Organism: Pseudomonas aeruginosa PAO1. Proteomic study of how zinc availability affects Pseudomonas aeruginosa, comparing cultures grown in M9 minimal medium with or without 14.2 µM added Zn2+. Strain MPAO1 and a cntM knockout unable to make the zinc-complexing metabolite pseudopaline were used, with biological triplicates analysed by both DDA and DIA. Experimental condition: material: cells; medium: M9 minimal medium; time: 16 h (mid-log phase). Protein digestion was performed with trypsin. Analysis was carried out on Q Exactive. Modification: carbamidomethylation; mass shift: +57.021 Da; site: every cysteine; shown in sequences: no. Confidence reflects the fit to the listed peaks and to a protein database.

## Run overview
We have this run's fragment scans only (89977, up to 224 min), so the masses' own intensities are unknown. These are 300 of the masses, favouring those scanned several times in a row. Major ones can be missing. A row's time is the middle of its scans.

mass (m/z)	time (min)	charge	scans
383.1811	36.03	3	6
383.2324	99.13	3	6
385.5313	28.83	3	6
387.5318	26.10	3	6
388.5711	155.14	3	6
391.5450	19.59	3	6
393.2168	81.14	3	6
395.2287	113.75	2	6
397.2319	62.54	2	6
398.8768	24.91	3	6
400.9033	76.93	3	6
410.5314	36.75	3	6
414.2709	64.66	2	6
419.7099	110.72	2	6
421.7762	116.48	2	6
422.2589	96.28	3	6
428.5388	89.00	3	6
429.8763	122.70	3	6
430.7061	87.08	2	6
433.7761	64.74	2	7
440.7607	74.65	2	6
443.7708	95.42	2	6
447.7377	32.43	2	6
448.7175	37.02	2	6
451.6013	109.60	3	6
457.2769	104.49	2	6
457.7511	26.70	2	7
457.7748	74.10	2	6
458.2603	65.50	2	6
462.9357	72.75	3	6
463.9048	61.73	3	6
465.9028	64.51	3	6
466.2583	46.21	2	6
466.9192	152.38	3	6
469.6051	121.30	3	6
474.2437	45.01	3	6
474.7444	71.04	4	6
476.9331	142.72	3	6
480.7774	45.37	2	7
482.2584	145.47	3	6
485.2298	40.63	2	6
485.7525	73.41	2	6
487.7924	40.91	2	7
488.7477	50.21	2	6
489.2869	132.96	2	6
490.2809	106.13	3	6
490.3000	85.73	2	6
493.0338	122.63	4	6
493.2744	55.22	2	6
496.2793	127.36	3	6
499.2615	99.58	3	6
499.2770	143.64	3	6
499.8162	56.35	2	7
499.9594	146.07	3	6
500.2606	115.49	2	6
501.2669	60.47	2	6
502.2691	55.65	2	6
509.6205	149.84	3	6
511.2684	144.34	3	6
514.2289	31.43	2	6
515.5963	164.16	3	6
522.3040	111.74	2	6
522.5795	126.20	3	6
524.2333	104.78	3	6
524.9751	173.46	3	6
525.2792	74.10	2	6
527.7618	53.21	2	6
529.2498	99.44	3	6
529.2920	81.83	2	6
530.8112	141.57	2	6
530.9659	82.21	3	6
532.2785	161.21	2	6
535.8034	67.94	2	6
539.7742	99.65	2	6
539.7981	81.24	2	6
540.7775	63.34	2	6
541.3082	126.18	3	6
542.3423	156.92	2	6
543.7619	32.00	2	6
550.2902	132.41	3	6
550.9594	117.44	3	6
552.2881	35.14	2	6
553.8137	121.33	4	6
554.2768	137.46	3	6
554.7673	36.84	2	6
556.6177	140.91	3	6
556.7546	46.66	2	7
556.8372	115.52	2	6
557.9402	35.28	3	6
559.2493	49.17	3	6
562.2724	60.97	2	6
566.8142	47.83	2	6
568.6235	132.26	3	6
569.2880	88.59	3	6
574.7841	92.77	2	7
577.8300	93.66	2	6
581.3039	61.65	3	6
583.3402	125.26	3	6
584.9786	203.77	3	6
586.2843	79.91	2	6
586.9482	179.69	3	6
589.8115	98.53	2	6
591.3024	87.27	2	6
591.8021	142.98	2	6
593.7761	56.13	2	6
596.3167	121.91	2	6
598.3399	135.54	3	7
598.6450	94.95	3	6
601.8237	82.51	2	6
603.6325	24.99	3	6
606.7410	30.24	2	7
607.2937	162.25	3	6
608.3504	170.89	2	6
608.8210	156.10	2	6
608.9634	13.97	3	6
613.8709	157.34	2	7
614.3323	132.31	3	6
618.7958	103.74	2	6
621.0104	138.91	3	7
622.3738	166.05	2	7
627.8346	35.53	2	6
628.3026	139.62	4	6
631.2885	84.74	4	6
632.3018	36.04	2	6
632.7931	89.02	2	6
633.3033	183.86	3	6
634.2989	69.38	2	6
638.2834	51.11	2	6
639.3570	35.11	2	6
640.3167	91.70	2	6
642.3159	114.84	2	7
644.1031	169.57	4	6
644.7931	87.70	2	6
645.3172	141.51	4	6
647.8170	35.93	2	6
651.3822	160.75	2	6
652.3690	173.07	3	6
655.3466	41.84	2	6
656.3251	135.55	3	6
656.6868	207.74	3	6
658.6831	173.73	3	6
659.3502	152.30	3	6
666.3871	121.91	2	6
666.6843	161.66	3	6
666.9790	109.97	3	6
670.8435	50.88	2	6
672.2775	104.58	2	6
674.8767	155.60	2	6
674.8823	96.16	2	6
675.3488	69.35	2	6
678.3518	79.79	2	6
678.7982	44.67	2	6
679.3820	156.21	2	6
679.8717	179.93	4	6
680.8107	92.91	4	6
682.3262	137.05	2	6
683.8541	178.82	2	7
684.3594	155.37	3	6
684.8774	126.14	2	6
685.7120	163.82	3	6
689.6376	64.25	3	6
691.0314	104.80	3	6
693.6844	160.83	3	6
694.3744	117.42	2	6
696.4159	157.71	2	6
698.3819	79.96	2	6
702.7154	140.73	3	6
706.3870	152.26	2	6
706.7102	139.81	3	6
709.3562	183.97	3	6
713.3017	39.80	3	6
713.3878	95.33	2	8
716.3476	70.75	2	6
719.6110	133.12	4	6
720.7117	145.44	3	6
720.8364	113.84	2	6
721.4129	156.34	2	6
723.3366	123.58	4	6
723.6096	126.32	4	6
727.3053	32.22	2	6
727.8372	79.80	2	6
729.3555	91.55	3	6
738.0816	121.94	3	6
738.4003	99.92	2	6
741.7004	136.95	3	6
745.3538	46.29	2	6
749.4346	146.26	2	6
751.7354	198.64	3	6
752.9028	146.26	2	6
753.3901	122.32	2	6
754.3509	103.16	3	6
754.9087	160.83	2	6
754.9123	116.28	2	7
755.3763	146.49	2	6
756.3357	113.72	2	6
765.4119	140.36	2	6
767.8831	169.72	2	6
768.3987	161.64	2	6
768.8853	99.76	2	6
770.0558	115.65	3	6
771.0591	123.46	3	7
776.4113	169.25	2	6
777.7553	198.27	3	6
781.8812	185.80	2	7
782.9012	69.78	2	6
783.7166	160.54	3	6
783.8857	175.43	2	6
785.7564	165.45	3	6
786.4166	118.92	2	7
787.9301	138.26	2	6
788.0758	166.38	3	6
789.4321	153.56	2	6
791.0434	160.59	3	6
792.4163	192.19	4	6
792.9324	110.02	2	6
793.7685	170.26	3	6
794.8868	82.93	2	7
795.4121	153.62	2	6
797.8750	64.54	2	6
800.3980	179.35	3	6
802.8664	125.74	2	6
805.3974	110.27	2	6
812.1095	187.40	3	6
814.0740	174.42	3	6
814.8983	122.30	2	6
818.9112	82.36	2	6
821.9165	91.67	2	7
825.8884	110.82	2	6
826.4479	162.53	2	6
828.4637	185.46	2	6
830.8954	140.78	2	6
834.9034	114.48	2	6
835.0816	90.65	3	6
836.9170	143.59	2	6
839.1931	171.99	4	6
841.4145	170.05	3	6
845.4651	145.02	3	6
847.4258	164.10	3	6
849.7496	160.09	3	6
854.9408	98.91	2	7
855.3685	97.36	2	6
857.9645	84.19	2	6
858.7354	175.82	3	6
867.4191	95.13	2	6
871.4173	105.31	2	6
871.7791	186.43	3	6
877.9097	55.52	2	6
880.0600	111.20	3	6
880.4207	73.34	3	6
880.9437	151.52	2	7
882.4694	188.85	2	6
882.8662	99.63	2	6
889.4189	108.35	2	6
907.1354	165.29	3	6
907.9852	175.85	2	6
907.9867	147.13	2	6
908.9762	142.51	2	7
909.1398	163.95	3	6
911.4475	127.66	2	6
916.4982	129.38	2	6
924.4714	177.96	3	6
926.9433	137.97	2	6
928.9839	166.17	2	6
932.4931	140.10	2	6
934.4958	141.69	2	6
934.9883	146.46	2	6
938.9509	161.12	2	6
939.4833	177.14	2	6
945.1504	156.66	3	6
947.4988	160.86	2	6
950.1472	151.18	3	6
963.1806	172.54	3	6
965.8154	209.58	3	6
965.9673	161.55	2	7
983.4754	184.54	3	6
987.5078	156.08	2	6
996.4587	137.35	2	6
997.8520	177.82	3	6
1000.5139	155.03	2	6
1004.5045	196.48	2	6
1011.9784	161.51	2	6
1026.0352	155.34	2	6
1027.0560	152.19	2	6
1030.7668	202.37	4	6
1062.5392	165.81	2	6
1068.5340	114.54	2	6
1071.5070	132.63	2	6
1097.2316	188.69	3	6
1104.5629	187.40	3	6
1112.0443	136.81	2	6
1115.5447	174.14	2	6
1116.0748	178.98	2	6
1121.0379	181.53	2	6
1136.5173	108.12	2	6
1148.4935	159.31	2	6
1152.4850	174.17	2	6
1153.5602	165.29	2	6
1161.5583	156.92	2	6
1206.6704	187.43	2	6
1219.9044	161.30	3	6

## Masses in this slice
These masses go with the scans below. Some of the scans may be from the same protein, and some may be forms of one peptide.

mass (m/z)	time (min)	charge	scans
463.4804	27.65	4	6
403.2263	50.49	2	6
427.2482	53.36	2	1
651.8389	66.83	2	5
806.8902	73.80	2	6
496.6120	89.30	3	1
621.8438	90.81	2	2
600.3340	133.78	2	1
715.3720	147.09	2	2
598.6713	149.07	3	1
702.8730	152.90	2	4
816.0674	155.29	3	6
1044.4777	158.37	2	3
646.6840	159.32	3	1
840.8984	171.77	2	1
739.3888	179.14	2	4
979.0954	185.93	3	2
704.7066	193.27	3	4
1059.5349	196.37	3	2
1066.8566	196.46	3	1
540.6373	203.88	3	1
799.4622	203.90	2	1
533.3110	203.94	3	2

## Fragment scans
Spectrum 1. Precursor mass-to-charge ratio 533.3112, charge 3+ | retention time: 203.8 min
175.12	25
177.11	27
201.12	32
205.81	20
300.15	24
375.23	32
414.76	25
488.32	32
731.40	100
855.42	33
Possible sequences:
1) VEDIALLLNELISR - probable, 90%
Fragment matches:
y(1) 175.12
a(2) 201.12
int DIA 300.15
y(3) 375.23
y(4) 488.32
y(6) 731.40

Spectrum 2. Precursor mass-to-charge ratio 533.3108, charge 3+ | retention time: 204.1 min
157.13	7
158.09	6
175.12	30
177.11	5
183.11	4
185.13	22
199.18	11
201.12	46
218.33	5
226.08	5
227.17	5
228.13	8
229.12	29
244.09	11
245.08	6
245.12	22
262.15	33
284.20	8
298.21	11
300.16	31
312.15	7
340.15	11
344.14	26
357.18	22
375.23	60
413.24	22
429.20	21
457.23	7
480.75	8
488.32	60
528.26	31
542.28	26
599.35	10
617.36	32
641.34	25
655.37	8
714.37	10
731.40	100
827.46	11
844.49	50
The same precursor as scan 1 and at about the same time. Recurring here: that scan's y(1), y(3), y(4) and y(6).
Possible sequences:
1) VEDIALLLNELISR - confident, 99%
Fragment matches:
int IA-CO 157.13
y(1)-NH3 158.09
y(1) 175.12
int IA 185.13
int LL-CO 199.18
a(2) 201.12
int NE-H2O 226.08
int LL 227.17
int LN 228.13
b(2) 229.12
int NE 244.09
int ED 245.08
y(2)-NH3 245.12
y(2) 262.15
int IAL 298.21
int DIA 300.16
b(3) 344.14
int LNE 357.18
y(3) 375.23
int DIAL 413.24
int EDIA 429.20
y(4) 488.32
b(5) 528.26
y(5)-H2O 599.35
y(5) 617.36
b(6) 641.34
y(6)-NH3 714.37
y(6) 731.40
y(7)-NH3 827.46
y(7) 844.49

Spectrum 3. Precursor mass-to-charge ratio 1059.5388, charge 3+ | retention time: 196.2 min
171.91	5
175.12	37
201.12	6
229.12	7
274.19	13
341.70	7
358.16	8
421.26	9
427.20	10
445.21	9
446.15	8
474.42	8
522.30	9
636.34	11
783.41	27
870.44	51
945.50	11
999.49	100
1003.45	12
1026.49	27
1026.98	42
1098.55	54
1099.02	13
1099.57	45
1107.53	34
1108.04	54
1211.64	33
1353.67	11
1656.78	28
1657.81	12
Possible sequences:
1) AVISGTGLYTPPYSISNDELVESFNTFVR - probable, 90%
Fragment matches:
y(1) 175.12
int IS 201.12
int VE 229.12
y(2) 274.19
int DEL 358.16
y(3) 421.26
int PPYS 445.21
int SNDE 446.15
y(4) 522.30
y(5) 636.34
y(6) 783.41
y(7) 870.44
b(10)-H2O 945.50
y(8) 999.49
y(9) 1098.55
y(19)-NH3^2 1099.02
y(19)^2 1107.53
y(10) 1211.64
y(14) 1656.78

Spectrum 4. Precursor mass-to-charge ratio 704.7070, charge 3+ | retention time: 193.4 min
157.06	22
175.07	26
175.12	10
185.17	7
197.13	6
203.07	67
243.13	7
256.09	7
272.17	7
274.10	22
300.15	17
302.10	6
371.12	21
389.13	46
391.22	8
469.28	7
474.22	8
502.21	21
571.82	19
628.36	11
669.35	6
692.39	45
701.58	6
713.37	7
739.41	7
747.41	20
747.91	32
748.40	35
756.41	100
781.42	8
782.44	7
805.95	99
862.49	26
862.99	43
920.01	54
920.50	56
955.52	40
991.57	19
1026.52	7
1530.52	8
Possible sequences:
1) SDADLVQQLVAEISSQRPR - confident, 99%
Fragment matches:
a(2) 175.07
y(1) 175.12
b(2) 203.07
int EI 243.13
b(3)-H2O 256.09
y(2) 272.17
b(3) 274.10
int ADL 300.15
int DAD 302.10
b(4)-H2O 371.12
b(4) 389.13
int LVQQ 469.28
a(5) 474.22
b(5) 502.21
y(10)^2 571.82
y(11)^2 628.36
y(12)^2 692.39
y(6)-NH3 713.37
y(13)-H2O^2 747.41
y(13)-H2O^2+i 747.91
y(13)^2 756.41
y(14)^2 805.95
y(15)^2 862.49
y(15)^2+i 862.99
y(16)^2 920.01
y(17)^2 955.52
y(9)-NH3 1026.52

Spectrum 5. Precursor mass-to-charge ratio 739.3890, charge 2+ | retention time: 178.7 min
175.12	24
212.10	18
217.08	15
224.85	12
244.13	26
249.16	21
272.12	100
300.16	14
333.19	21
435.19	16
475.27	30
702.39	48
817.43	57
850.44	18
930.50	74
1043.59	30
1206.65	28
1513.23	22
Possible sequences:
1) DGVYLLDGGLAAWK - confident, 99%
Fragment matches:
a(3) 244.13
b(3) 272.12
y(2) 333.19
b(4) 435.19
y(4) 475.27
y(7) 702.39
y(8) 817.43
y(9) 930.50
y(10) 1043.59
y(11) 1206.65

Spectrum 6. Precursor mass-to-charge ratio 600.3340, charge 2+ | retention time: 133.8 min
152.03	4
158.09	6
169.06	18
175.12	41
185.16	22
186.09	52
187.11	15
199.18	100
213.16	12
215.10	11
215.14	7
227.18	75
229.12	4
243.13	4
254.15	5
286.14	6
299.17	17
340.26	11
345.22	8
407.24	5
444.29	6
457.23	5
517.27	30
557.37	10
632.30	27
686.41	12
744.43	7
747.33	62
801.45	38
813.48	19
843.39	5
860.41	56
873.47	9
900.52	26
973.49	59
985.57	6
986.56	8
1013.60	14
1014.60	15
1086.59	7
Possible sequences:
1) LLLIDDNLDR - confident, 99%
Fragment matches:
y(1)-NH3 158.09
y(1) 175.12
a(2) 199.18
b(2) 227.18
int ID 229.12
b(3) 340.26
int LIDD 457.23
y(4) 517.27
y(5) 632.30
y(6) 747.33
y(7)-NH3 843.39
y(7) 860.41
y(8) 973.49
y(9) 1086.59
Probably co-isolated: GQLVDELVAVR (2+), giving b(2) 186.09, b(3) 299.17, y(3) 345.22, y(4) 444.29, y(5) 557.37, y(7) 801.45, y(8) 900.52, y(9) 1013.60

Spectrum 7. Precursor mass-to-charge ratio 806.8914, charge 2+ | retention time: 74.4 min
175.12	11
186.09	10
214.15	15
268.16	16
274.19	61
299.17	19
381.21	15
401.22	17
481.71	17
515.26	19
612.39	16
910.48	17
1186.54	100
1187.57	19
Possible sequences:
1) ATIAADCGPQINPER - probable, 90%
Fragment matches:
y(1) 175.12
b(3)-H2O 268.16
y(3) 401.22
y(4) 515.26
y(8) 910.48

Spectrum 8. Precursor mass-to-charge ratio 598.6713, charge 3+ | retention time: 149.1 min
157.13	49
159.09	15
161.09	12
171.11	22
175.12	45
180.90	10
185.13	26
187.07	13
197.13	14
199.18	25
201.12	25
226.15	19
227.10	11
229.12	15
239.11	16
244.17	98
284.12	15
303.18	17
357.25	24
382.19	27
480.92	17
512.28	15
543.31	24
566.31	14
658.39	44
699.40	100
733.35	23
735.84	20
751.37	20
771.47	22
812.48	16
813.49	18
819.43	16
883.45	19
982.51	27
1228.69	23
Possible sequences:
1) LAIMHPYGVIGVGELPK - confident, 99%
Fragment matches:
a(2) 157.13
int IG 171.11
b(2) 185.13
int GE 187.07
y(2)-H2O 226.15
y(2) 244.17
y(3) 357.25
int IMH 382.19
y(5) 543.31
b(5) 566.31
y(7) 699.40
y(8) 812.48
b(8) 883.45
b(9) 982.51
y(12) 1228.69

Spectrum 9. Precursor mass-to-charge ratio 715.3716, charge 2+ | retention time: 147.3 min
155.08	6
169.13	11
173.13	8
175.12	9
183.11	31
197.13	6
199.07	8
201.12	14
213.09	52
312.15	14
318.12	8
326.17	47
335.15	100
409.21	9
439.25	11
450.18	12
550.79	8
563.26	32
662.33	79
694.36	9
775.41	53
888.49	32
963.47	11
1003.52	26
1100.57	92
Possible sequences:
1) LSEPDLLVLDCR - confident, 99%
Fragment matches:
a(2) 173.13
y(1) 175.12
b(2)-H2O 183.11
b(2) 201.12
int PD 213.09
b(3)-H2O 312.15
y(2)-NH3 318.12
int PDL 326.17
y(2) 335.15
b(4)-H2O 409.21
int PDLL 439.25
y(3) 450.18
y(9)^2 550.79
y(4) 563.26
y(5) 662.33
y(6) 775.41
y(7) 888.49
y(8) 1003.52
y(9) 1100.57

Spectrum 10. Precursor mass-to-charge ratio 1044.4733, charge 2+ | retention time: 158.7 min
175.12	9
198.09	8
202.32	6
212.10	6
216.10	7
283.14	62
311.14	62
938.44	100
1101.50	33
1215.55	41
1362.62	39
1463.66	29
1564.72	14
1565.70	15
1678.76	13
Possible sequences:
1) YFVNTTFNYPTMAEAYR - probable, 90%
Fragment matches:
y(1) 175.12
int NT-H2O 198.09
int NT 216.10
a(2) 283.14
b(2) 311.14
y(8) 938.44
y(9) 1101.50
y(10) 1215.55
y(11) 1362.62
y(12) 1463.66
y(13) 1564.72
y(14) 1678.76

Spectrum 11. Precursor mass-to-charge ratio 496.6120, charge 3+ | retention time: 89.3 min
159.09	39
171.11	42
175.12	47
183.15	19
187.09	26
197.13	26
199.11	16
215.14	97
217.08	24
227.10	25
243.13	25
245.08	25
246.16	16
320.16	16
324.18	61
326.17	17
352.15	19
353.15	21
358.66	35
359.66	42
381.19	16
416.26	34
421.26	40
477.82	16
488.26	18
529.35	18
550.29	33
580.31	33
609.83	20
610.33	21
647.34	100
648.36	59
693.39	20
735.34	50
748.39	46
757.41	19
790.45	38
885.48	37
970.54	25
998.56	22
Possible sequences:
1) AVVGYLQVRPEEK - probable, 90%
Fragment matches:
b(2) 171.11
y(10)^2 609.83
y(10)^2+i 610.33
y(6) 757.41
y(7) 885.48
y(8) 998.56

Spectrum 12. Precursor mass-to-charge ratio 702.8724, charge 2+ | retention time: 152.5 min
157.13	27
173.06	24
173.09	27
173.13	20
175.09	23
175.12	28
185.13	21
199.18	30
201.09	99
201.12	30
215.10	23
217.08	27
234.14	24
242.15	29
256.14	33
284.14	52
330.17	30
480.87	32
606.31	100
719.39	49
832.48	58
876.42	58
Possible sequences:
1) EALCVLLGSVESK - probable, 90%
Fragment matches:
int AL-CO 157.13
a(2) 173.09
int AL 185.13
b(2) 201.09
int ES 217.08
y(2) 234.14
y(6) 606.31
y(7) 719.39
y(8) 832.48

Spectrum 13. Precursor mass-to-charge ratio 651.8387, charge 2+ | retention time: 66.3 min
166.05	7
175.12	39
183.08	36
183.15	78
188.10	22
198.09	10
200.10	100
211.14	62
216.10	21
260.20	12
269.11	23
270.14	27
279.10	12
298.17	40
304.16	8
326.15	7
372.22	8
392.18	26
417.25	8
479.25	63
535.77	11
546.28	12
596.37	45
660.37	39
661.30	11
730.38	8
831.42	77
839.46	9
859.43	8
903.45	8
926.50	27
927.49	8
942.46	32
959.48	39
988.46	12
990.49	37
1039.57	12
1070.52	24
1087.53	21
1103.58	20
Possible sequences:
1) AQISNEPVGM(ox)LK - probable, 90%
Fragment matches:
b(2)-NH3 183.08
b(2) 200.10
y(2) 260.20
y(6)-CH4SO 596.37
y(6) 660.37
y(8)-CH4SO 839.46
y(8) 903.45
y(9) 990.49
y(10)-CH4SO 1039.57
y(10) 1103.58

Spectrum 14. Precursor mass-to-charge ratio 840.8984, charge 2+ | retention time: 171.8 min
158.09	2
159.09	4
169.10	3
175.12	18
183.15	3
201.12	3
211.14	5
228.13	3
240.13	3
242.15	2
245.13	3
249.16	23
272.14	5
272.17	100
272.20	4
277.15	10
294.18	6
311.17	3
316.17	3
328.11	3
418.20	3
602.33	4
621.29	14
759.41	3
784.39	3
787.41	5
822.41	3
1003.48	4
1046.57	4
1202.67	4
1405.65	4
Possible sequences:
1) LYAGSWSEWITDPR - probable, 90%
Fragment matches:
y(1)-NH3 158.09
W immonium 159.09
y(1) 175.12
a(2) 249.16
y(2) 272.17
b(2) 277.15
y(6) 787.41
y(8) 1003.48

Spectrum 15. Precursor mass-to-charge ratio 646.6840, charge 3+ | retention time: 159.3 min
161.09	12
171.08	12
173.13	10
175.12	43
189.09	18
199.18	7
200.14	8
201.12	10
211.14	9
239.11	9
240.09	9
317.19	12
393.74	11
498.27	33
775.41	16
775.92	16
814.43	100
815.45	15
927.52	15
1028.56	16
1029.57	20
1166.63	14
Possible sequences:
1) TSSLGDVIHTLPALTDAAR - probable, 90%
Fragment matches:
a(2) 161.09
b(2)-H2O 171.08
int SL-CO 173.13
y(1) 175.12
b(2) 189.09
int SL 201.12
int LP 211.14
int HT 239.11
y(3) 317.19
y(15)^2 775.41
y(8) 814.43
y(9) 927.52
y(10) 1028.56
y(10)+i 1029.57

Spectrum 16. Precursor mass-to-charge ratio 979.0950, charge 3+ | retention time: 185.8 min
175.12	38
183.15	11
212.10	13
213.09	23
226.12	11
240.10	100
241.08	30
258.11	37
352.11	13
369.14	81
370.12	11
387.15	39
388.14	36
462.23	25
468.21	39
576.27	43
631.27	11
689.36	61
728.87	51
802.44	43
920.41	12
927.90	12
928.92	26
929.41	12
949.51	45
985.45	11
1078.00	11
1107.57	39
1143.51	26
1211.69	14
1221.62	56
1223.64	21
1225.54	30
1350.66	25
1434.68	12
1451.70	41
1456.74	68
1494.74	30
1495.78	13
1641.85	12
Possible sequences: no confident match

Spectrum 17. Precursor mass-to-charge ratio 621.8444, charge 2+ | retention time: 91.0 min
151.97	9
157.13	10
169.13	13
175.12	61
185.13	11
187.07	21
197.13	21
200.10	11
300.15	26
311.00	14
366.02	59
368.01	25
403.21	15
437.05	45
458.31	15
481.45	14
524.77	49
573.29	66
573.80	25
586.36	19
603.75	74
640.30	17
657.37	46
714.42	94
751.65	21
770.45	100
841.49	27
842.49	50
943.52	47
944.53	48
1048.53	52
Possible sequences:
1) DALTQGAQIAVR - confident, 99%
Fragment matches:
y(1) 175.12
b(2) 187.07
b(3) 300.15
y(4) 458.31
y(5) 586.36
b(7)-NH3 640.30
y(7) 714.42
y(8) 842.49
y(9) 943.52

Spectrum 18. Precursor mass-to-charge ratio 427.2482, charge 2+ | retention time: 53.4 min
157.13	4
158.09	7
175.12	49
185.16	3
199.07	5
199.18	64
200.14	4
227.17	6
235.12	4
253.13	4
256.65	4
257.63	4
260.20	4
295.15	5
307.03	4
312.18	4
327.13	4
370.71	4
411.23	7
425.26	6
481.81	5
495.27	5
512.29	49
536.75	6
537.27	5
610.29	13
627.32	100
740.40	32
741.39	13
Possible sequences:
1) LLDSLHR - confident, 99%
Fragment matches:
y(1)-NH3 158.09
y(1) 175.12
a(2) 199.18
b(2) 227.17
y(4)^2 256.65
y(2)-NH3 295.15
y(2) 312.18
y(6)^2 370.71
b(4)-H2O 411.23
y(3) 425.26
y(4)-NH3 495.27
y(4) 512.29
y(5)-NH3 610.29
y(5) 627.32
y(6) 740.40

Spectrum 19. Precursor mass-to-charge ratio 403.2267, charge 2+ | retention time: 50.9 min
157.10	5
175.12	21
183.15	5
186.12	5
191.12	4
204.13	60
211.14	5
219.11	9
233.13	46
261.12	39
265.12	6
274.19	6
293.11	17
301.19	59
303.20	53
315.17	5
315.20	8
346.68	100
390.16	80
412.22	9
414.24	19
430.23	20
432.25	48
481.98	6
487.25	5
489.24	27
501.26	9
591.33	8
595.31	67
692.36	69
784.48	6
Possible sequences:
1) IPYEVGK - confident, 99%
Fragment matches:
int VG 157.10
a(2) 183.15
y(2)-H2O 186.12
y(2) 204.13
b(2) 211.14
int PY-CO 233.13
int PY 261.12
int YE-CO 265.12
int YE 293.11
y(3) 303.20
y(6)^2 346.68
int PYE 390.16
y(4)-H2O 414.24
y(4) 432.25
int PYEV 489.24
y(5) 595.31
y(6) 692.36

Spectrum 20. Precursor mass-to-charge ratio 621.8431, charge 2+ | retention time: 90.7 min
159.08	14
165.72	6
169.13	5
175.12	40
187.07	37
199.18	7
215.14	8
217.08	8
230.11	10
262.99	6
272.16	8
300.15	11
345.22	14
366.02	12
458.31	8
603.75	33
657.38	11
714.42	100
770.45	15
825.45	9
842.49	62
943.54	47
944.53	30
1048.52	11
The same precursor as scan 17 and at about the same time. The peaks in common include scan 17's b(2), b(3), y(1), y(4), y(7) and y(8).
Possible sequences:
1) DALTQGAQIAVR - confident, 99%
Fragment matches:
a(2) 159.08
y(1) 175.12
b(2) 187.07
int LT 215.14
int TQ 230.11
a(3) 272.16
b(3) 300.15
y(3) 345.22
y(4) 458.31
y(7) 714.42
y(8)-NH3 825.45
y(8) 842.49

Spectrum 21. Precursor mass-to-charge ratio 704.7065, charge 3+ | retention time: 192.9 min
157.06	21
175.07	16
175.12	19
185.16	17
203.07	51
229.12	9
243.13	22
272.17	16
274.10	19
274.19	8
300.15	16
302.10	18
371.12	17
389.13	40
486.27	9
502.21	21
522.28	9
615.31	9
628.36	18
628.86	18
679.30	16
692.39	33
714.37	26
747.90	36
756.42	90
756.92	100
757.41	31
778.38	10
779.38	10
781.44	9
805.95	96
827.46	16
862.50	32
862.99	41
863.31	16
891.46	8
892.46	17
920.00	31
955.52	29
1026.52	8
The same precursor as scan 4. Recurring here: scan 4's y(2), y(11)^2, y(12)^2, y(13)^2, y(14)^2, y(15)^2, y(16)^2 and y(17)^2.
Possible sequences:
1) SDADLVQQLVAEISSQRPR - confident, 99%
Fragment matches:
a(2) 175.07
y(1) 175.12
b(2) 203.07
int DL 229.12
int EI 243.13
y(2) 272.17
b(3) 274.10
int ADL 300.15
int DAD 302.10
b(4)-H2O 371.12
b(4) 389.13
b(5) 502.21
y(9)^2 522.28
y(11)^2 628.36
y(11)^2+i 628.86
y(12)^2 692.39
y(13)-NH3^2 747.90
y(13)^2 756.42
y(13)^2+i 756.92
y(14)^2 805.95
y(15)^2 862.50
y(16)^2 920.00
y(17)^2 955.52
y(9)-NH3 1026.52

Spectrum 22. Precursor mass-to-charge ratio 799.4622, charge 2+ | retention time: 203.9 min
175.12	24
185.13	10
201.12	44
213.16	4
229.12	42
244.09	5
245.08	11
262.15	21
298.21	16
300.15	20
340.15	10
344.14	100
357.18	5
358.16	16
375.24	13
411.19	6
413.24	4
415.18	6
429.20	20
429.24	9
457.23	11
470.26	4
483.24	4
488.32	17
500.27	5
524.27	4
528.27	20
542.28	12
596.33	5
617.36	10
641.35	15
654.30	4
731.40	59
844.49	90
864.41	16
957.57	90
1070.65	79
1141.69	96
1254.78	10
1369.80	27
The same neutral mass as scan 2, in a different charge state and at about the same time. The peaks in common include scan 2's b(6), y(1), y(2), y(3), y(4), y(5), y(6) and y(7).
Possible sequences:
1) VEDIALLLNELISR - confident, 99%
Fragment matches:
y(1) 175.12
int IA 185.13
a(2) 201.12
b(2) 229.12
int NE 244.09
int ED 245.08
y(2) 262.15
int IAL 298.21
int DIA 300.15
int EDI-H2O 340.15
b(3) 344.14
int LNE 357.18
int EDI 358.16
y(3) 375.24
int DIAL 413.24
int EDIA 429.20
b(4) 457.23
int LLNE 470.26
y(4) 488.32
a(5) 500.27
b(5) 528.27
y(5) 617.36
b(6) 641.35
y(6) 731.40
y(7) 844.49
y(8) 957.57
y(9) 1070.65
y(10) 1141.69
y(11) 1254.78
y(12) 1369.80

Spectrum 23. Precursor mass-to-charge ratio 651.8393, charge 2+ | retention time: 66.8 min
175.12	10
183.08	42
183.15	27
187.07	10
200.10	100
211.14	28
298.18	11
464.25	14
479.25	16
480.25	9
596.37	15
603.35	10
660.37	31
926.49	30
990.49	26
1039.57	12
Same precursor as scan 13. Shared peaks include that scan's b(2), y(6) and y(9).
Possible sequences:
1) AQISNEPVGM(ox)LK - probable, 90%
Fragment matches:
b(2)-NH3 183.08
b(2) 200.10
y(4) 464.25
y(6) 660.37
y(9)-CH4SO 926.49
y(9) 990.49

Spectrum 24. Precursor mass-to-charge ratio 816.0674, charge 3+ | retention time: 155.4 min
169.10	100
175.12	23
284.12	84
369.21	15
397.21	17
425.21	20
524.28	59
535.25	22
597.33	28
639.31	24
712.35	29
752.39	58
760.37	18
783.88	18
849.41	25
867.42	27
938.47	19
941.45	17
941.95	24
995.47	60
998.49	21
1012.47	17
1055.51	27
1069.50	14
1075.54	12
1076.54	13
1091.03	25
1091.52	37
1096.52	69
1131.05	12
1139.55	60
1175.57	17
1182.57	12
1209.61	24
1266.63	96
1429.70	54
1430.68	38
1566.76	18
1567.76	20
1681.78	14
Possible sequences: unknown

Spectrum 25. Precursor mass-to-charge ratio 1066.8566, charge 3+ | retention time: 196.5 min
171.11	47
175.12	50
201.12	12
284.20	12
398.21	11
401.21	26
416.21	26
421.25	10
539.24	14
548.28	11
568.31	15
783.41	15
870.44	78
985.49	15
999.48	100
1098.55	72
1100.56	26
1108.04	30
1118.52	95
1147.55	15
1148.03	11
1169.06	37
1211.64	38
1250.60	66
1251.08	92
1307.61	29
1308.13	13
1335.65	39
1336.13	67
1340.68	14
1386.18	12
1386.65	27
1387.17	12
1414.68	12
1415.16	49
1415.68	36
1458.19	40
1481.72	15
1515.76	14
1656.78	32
Compared with scan 3, this peptide measures about 21.95 Da heavier. Shared peaks include that scan's y(1), y(3), y(6), y(7), y(8), y(9) and y(10). Moved by the same mass, divided by the ion's charge: scan 3's y(19)^2 to 1118.52.
Possible sequences:
1) AVISGTGLYTPPYSISNDELVESFNTFVR plus a sodium ion in place of a proton (+21.982 Da), site not determined - probable, 90%
Fragment matches:
b(2) 171.11
y(1) 175.12
int IS 201.12
b(3) 284.20
y(3) 421.25
b(7)-H2O 568.31
y(6) 783.41
y(7) 870.44
y(8) 999.48
y(9) 1098.55
y(19)^2 1118.52
y(20)^2 1169.06
y(10) 1211.64
y(21)^2 1250.60
y(23)^2 1335.65
y(11) 1340.68
y(24)^2 1386.18
y(25)^2 1414.68
y(26)^2 1458.19

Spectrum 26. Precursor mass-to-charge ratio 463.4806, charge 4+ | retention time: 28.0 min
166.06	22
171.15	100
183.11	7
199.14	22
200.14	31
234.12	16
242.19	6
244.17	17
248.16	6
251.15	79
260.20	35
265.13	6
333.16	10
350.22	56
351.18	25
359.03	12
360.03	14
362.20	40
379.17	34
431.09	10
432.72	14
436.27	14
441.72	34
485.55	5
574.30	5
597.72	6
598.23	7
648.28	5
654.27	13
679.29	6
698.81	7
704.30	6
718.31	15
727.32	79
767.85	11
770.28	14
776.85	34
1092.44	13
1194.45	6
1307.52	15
Possible sequences: not identified

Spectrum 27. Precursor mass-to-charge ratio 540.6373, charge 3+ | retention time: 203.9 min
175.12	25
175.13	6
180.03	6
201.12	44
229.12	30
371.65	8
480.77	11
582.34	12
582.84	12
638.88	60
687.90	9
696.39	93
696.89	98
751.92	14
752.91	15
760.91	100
Possible sequences: no reliable match

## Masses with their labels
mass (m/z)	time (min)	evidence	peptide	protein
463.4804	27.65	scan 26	unlabelled	-
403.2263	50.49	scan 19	IPYEVGK	sthA
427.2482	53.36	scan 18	LLDSLHR	fleQ
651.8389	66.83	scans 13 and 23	AQISNEPVGM(ox)LK	sthA
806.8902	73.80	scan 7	ATIAADCGPQINPER	Probable aldehyde dehydrogenase (Q9I1A1)
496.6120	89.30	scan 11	AVVGYLQVRPEEK	HrgA protein (Q9I0B2)
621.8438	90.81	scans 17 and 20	DALTQGAQIAVR	DUF4197 domain-containing protein (Q9HXW5)
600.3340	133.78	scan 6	LLLIDDNLDR	fleQ
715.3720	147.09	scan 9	LSEPDLLVLDCR	sseA
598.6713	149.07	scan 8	LAIMHPYGVIGVGELPK	fleQ
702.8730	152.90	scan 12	EALCVLLGSVESK	fleQ
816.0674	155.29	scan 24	unlabelled	-
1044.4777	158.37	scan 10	YFVNTTFNYPTMAEAYR	sthA
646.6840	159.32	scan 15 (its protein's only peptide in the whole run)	TSSLGDVIHTLPALTDAAR	waaC (rests on one peptide)
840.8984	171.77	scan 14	LYAGSWSEWITDPR	sseA
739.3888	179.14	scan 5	DGVYLLDGGLAAWK	sseA
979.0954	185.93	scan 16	unlabelled	-
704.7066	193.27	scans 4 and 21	SDADLVQQLVAEISSQRPR	HrgA protein (Q9I0B2)
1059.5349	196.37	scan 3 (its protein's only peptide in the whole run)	AVISGTGLYTPPYSISNDELVESFNTFVR	3-oxoacyl-[acyl-carrier-protein] synthase 3 (A0A0C6EUP2) (rests on one peptide)
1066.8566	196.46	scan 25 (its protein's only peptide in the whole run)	AVISGTGLYTPPYSISNDELVESFNTFVR + a sodium ion in place of a proton (+21.982 Da) (site open)	3-oxoacyl-[acyl-carrier-protein] synthase 3 (A0A0C6EUP2) (rests on one peptide)
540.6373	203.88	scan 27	unlabelled	-
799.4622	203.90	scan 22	VEDIALLLNELISR	fleQ
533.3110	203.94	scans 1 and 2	VEDIALLLNELISR	fleQ

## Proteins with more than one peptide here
- Scans 1, 2, 6, 8, 12, 18 and 22: 5 peptides of Transcriptional regulator FleQ (fleQ, G3XCV0). These scans cover residues 7-16, 51-63, 114-120, 321-334 and 372-388 of its 490 residues.
- Scans 4, 11 and 21: 2 peptides of HrgA protein (PA2730, Q9I0B2). These scans cover residues 8-20 and 52-70 of its 317 residues.
- Scans 5, 9 and 14: 3 peptides of Probable 3-mercaptopyruvate sulfurtransferase (sseA, Q9I452). These scans cover residues 16-27, 117-130 and 264-277 of its 284 residues.
- Scans 10, 13, 19 and 23: 3 peptides of Soluble pyridine nucleotide transhydrogenase (sthA, P57112). These scans cover residues 369-375, 384-395 and 437-453 of its 464 residues.